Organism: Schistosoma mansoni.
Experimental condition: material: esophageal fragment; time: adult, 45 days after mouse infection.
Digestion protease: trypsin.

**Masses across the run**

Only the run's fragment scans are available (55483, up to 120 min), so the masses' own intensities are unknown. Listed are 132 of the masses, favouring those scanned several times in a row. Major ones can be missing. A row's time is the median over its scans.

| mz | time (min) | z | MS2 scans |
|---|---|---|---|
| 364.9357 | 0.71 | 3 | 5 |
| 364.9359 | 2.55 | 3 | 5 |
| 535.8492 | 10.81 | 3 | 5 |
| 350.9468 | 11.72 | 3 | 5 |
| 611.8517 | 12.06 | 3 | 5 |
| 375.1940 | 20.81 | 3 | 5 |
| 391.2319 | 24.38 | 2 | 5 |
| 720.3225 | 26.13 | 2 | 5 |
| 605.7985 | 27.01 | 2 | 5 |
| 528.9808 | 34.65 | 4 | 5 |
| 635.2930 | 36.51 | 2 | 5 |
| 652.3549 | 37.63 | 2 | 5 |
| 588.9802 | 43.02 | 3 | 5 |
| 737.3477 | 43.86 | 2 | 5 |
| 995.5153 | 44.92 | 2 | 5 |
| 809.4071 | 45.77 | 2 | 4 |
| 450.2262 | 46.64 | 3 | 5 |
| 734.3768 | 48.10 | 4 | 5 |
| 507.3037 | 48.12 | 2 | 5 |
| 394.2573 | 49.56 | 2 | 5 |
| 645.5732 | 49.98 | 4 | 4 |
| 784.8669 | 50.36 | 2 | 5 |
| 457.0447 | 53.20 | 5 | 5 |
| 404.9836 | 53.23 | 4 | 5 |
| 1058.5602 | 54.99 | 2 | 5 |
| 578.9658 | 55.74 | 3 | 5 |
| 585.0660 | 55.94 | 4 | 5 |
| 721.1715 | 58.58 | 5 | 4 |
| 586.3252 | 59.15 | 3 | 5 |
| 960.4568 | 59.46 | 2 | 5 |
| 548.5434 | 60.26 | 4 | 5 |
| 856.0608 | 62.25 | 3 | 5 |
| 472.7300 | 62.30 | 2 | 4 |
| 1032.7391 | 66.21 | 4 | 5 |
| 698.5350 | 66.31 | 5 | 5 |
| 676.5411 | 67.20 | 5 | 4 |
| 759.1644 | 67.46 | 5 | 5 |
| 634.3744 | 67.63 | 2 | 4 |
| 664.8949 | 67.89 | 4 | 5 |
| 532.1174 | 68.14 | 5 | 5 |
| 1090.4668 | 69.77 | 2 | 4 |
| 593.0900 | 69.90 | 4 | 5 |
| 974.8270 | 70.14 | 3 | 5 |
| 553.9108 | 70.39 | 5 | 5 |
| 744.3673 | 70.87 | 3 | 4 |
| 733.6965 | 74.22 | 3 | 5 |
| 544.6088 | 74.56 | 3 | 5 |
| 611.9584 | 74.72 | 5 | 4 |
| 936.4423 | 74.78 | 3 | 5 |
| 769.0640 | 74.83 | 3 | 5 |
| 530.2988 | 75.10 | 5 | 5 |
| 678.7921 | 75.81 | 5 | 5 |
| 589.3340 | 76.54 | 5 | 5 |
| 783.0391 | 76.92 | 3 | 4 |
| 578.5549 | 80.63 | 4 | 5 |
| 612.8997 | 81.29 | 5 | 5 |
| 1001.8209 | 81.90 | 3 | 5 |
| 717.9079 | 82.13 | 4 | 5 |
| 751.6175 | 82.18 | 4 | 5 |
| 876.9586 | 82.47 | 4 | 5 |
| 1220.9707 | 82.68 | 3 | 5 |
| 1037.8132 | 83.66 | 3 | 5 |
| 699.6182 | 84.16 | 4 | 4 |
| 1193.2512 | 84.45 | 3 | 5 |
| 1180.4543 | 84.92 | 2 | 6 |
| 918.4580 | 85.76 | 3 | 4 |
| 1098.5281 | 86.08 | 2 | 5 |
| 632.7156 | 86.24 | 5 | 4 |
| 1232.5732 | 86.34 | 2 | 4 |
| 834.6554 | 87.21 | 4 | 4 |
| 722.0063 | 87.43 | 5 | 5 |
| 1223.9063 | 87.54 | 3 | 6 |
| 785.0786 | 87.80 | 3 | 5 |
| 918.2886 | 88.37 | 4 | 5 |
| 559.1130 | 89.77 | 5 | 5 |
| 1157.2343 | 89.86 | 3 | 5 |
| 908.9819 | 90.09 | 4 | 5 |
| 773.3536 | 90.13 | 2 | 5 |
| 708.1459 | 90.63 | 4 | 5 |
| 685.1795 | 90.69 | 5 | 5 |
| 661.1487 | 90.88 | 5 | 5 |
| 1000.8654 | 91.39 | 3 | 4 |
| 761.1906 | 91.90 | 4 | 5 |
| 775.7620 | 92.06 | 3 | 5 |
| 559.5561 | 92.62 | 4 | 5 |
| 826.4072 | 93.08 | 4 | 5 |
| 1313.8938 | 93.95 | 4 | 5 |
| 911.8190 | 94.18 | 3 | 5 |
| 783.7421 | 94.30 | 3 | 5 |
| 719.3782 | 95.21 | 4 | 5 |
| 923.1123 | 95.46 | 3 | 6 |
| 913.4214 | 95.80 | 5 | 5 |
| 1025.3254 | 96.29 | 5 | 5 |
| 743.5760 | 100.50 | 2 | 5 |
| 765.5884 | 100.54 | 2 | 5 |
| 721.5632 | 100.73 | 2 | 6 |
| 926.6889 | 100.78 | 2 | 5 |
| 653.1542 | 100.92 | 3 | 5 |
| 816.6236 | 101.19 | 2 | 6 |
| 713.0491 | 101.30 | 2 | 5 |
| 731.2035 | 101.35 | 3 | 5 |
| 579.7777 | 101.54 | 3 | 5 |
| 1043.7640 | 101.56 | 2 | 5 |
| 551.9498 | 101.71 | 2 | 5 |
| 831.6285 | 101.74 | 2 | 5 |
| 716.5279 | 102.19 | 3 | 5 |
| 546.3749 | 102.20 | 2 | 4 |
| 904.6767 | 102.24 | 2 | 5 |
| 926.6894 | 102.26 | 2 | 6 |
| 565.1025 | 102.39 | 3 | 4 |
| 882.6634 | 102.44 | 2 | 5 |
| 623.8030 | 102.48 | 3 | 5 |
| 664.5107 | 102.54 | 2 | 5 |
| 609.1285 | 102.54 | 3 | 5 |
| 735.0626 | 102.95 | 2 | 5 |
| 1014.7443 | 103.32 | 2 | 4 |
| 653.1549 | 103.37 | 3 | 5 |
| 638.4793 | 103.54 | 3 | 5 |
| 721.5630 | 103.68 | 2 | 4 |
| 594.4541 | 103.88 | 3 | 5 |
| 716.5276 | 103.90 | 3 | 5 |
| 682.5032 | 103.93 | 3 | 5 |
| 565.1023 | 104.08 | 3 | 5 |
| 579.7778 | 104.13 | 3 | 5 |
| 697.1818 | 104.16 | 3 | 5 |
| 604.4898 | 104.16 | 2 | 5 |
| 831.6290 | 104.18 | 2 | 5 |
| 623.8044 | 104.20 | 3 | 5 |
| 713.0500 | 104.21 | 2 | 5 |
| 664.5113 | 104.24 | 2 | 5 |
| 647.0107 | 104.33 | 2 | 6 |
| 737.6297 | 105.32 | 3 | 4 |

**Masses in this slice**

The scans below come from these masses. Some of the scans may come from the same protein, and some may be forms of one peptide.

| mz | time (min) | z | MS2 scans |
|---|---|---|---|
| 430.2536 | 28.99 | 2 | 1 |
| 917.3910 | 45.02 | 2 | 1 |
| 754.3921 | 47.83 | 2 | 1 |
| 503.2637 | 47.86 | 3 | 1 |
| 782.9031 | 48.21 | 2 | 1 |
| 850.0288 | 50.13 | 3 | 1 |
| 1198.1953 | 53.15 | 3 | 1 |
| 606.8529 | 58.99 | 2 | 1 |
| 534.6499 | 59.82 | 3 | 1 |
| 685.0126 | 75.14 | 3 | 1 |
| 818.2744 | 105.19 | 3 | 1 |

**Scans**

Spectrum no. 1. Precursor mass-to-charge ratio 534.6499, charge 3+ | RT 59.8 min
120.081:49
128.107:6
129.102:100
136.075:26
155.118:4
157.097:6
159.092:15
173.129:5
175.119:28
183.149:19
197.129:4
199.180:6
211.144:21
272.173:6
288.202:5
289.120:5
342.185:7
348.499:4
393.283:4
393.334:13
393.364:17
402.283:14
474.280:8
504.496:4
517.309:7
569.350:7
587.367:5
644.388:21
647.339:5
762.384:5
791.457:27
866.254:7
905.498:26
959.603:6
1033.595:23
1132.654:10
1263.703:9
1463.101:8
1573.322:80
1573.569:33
Sequence: KPLMVKNFGIWLR - 99%
From: 60S ribosomal protein L18a (c7587_g1_i1, A0A146MGA2)
Assignments: y1 175.119, y2 288.202, y3 474.280, y4 587.367, y5 644.388, y6 791.457, y7 905.498, y8 1033.595, y9 1132.654, y10 1263.703, b5 569.350, int(PLM) 342.185, Imm-F 120.081, Imm-W 159.092

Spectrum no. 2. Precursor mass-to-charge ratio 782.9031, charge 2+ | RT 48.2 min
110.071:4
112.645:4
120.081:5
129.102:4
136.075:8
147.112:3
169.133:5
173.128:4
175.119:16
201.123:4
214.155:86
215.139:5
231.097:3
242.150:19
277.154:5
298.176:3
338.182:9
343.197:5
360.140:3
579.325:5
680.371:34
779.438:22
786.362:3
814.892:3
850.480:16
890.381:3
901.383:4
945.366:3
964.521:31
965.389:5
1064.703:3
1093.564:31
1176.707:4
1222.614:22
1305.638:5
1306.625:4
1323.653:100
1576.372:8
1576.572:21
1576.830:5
Sequence: [Carbamidomethyl]-ALTEENAVTQLYR - 60%; or something else - 40%
From: 60S ribosomal protein L18a (c7587_g1_i1, A0A146MGA2), if the peptide is right
Assignments: y1 175.119, y2 338.182, y4 579.325, y5 680.371, y6 779.438, y7 850.480, y8 964.521, y9 1093.564, y10 1222.614, y11 1323.653, b2 242.150, b3 343.197, b7 786.362, y11-H2O 1305.638, y11-NH3 1306.625, a2 214.155, int(VT-CO) 173.128, int(VT) 201.123, int(LT) 215.139, int(TE) 231.097, int(LY) 277.154, int(TEE) 360.140, Imm-Y 136.075

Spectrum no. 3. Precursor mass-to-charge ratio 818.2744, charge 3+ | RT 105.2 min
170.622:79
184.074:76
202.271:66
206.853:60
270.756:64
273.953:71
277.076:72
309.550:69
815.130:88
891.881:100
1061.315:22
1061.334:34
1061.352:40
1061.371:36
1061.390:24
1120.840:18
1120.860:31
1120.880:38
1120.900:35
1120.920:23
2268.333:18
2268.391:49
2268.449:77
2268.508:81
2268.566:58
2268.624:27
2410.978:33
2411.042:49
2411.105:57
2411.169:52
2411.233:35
Sequence: unknown

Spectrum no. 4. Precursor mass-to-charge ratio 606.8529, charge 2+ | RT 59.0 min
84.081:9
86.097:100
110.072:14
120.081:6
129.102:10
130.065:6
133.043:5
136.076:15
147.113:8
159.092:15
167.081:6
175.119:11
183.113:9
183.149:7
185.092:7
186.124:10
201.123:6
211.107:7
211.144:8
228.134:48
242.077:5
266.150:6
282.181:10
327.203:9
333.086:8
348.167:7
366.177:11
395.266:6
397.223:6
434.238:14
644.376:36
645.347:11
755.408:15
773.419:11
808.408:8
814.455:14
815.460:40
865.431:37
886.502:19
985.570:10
Sequence: INVIEPLWTK - 99%
From: Putative heat shock protein (G4VJ99)
Assignments: y1 147.113, y3 434.238, y5 644.376, y6 773.419, y7 886.502, y8 985.570, b2 228.134, b3 327.203, y1-H2O 129.102, y6-H2O 755.408, b2-NH3 211.107, int(PL-CO) 183.149, int(PL) 211.144, int(PLW) 397.223, Imm-K-NH3 84.081, Imm-L/I 86.097, Imm-W 159.092

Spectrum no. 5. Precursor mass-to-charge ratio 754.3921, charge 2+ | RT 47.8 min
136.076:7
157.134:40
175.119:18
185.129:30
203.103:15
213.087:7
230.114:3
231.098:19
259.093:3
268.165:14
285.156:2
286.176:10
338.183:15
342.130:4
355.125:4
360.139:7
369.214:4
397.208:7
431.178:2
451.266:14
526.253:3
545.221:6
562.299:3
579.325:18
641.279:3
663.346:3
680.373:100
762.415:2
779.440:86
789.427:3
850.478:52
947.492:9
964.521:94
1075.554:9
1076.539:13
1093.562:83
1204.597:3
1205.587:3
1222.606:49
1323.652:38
Sequence: ALTEENAVTQLYR - 99%
From: 60S ribosomal protein L18a (c7587_g1_i1, A0A146MGA2)
Assignments: y1 175.119, y2 338.183, y3 451.266, y4 579.325, y5 680.373, y6 779.440, y7 850.478, y8 964.521, y9 1093.562, y10 1222.606, y11 1323.652, b2 185.129, b3 286.176, y4-NH3 562.299, y5-NH3 663.346, y6-NH3 762.415, y8-NH3 947.492, y9-H2O 1075.554, y9-NH3 1076.539, y10-H2O 1204.597, y10-NH3 1205.587, b3-H2O 268.165, b4-H2O 397.208, b5-H2O 526.253, b6-NH3 641.279, a2 157.134, int(TE-CO) 203.103, int(TE-H2O) 213.087, int(TQ) 230.114, int(TE) 231.098, int(EE) 259.093, int(NAV) 285.156, int(TEE-H2O) 342.130, int(TEE) 360.139, Imm-Y 136.076

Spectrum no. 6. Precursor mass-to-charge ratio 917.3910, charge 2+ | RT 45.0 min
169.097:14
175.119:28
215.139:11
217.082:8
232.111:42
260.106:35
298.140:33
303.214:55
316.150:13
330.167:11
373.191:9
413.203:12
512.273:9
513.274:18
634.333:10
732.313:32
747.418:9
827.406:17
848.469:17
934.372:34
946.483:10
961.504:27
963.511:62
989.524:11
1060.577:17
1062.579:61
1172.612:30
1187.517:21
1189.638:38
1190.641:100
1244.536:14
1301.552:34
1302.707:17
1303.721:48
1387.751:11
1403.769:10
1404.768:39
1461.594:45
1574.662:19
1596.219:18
Sequence: C[Carbamidomethyl]VIC[Carbamidomethyl]GGPGVSDAYYC[Carbamidomethyl]R - 99%
From: PHD finger-like domain-containing protein 5A (G4VSZ9)
Assignments: y1 175.119, y5 732.313, y7 934.372, y10 1187.517, y11 1244.536, y12 1301.552, y13 1461.594, y14 1574.662, b2 260.106, b3 373.191, a2 232.111

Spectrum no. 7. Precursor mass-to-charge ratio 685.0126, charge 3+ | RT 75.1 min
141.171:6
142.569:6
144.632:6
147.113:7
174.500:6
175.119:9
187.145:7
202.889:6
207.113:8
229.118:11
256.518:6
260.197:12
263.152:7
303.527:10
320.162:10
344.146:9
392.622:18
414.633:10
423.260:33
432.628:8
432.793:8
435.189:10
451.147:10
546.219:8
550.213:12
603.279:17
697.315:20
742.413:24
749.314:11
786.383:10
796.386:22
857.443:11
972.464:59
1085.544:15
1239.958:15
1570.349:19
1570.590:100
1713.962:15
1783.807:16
Sequence: ETDKFISFLDDYGVYLK - 90%
From: Putative heat shock protein (G4VJ99)
Assignments: y1 147.113, y2 260.197, y3 423.260, y6 742.413, y7 857.443, y8 972.464, y9 1085.544, b5-H2O 603.279, int(YGV) 320.162, int(LDD) 344.146, int(DYGV) 435.189, int(DDYG) 451.147

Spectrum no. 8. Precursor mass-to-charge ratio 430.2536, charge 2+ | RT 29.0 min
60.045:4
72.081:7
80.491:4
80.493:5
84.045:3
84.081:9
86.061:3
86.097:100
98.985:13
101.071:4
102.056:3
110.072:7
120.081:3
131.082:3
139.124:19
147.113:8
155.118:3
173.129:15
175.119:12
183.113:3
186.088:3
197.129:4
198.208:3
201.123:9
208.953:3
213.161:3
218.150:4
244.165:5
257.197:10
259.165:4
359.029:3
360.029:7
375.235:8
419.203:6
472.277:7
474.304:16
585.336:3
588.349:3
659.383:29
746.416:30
Sequence: LSGQVSLR - 99%
From: Putative heat shock protein (G4VJ99)
Assignments: y1 175.119, y3 375.235, y4 474.304, y6 659.383, y7 746.416, b2 201.123, y5-NH3 585.336, b2-H2O 183.113, a2 173.129, int(GQ) 186.088, Imm-S 60.045, Imm-V 72.081, Imm-Q-NH3 84.045, Imm-L/I 86.097, Imm-Q 101.071

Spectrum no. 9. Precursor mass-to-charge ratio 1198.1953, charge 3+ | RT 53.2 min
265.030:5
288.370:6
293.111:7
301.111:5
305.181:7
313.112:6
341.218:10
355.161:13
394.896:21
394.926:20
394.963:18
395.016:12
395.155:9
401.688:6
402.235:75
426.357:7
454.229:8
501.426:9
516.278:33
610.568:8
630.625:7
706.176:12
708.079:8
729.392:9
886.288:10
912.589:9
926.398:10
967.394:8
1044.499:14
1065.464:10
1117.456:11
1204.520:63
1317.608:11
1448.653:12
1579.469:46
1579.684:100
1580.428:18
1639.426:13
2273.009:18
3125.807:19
Sequence: DTNPQEVGSHWSSSGLNGEYEIC[Carbamidomethyl]DAENVNPGTK selected as M+1 - 80%; or DTNPQEVGSHWSSSGLN[Deamidated]GEYEIC[Carbamidomethyl]DAENVNPGTK - 10%
From: Putative heat shock protein (G4VJ99)
Assignments (best match): y3 305.181, y4 402.235, y5 516.278, y7 729.392, y10 1044.499, y11 1204.520, y12 1317.608, b10 1065.464, b3-H2O 313.112, int(PQE) 355.161, int(PQEV) 454.229

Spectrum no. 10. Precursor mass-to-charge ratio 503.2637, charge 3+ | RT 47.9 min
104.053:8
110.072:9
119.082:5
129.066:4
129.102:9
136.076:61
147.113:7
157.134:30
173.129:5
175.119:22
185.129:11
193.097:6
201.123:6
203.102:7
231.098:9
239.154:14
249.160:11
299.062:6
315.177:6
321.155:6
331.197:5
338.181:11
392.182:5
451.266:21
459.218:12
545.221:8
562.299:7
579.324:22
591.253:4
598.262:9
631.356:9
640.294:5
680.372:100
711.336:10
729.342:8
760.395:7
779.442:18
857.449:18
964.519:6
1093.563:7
Same neutral mass as scan 5, at another charge and at about the same time. Shared peaks include scan 5's y1, y2, y3, y4, y5, y6, y8 and y9.
Sequence: ALTEENAVTQLYR - 99%
From: 60S ribosomal protein L18a (c7587_g1_i1, A0A146MGA2)
Assignments: y1 175.119, y2 338.181, y3 451.266, y4 579.324, y5 680.372, y6 779.442, y8 964.519, y9 1093.563, b2 185.129, b7 729.342, y2-NH3 321.155, y4-NH3 562.299, b6-H2O 640.294, b7-H2O 711.336, a2 157.134, int(VT-CO) 173.129, int(VT) 201.123, int(TE-CO) 203.102, int(TE) 231.098, Imm-Y 136.076

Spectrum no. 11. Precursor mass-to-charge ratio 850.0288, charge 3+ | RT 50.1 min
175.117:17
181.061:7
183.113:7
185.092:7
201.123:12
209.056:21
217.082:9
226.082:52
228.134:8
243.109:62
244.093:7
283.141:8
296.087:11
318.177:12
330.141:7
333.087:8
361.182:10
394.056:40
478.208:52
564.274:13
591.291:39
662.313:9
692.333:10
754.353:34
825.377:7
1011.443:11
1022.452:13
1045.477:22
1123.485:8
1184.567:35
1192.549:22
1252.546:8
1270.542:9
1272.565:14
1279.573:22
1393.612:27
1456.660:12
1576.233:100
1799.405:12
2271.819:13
Sequence: NQSEVSDEEHNSFYQYLC[Carbamidomethyl]GNK - 99%
From: Putative heat shock protein (G4VJ99)
Assignments: y3 318.177, y4 478.208, y5 591.291, y6 754.353, y8 1045.477, y9 1192.549, y10 1279.573, y11 1393.612, b2 243.109, b3 330.141, b2-NH3 226.082, int(SE) 217.082

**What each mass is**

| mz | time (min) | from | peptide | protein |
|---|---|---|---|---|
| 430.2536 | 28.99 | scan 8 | LSGQVSLR | Putative heat shock protein (G4VJ99) |
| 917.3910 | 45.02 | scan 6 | C[Carbamidomethyl]VIC[Carbamidomethyl]GGPGVSDAYYC[Carbamidomethyl]R | PHD finger-like domain-containing protein 5A (G4VSZ9) |
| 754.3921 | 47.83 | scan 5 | ALTEENAVTQLYR | 60S ribosomal protein L18a (A0A146MGA2) |
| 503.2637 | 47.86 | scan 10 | ALTEENAVTQLYR | 60S ribosomal protein L18a (A0A146MGA2) |
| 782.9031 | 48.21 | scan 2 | [Carbamidomethyl]-ALTEENAVTQLYR (uncertain) | 60S ribosomal protein L18a (A0A146MGA2), if the peptide is right |
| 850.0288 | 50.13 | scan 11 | NQSEVSDEEHNSFYQYLC[Carbamidomethyl]GNK | Putative heat shock protein (G4VJ99) |
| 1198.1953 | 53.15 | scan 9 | DTNPQEVGSHWSSSGLNGEYEIC[Carbamidomethyl]DAENVNPGTK selected as M+1 (uncertain) | Putative heat shock protein (G4VJ99) |
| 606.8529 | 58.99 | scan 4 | INVIEPLWTK | Putative heat shock protein (G4VJ99) |
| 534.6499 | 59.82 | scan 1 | KPLMVKNFGIWLR | 60S ribosomal protein L18a (A0A146MGA2) |
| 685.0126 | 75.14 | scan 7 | ETDKFISFLDDYGVYLK | Putative heat shock protein (G4VJ99) |
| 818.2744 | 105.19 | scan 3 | no label | - |

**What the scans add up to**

- Scans 1, 5 and 10: 2 peptides of 60S ribosomal protein L18a (c7587_g1_i1, A0A146MGA2). These scans cover residues 71-83 and 99-111 of its 179 residues. Scan 2 may belong here too.
- Scans 4, 7, 8, 9 and 11: 5 peptides of Putative heat shock protein (G4VJ99). These scans cover residues 112-119, 210-242, 282-312 and 424-440 of its 704 residues.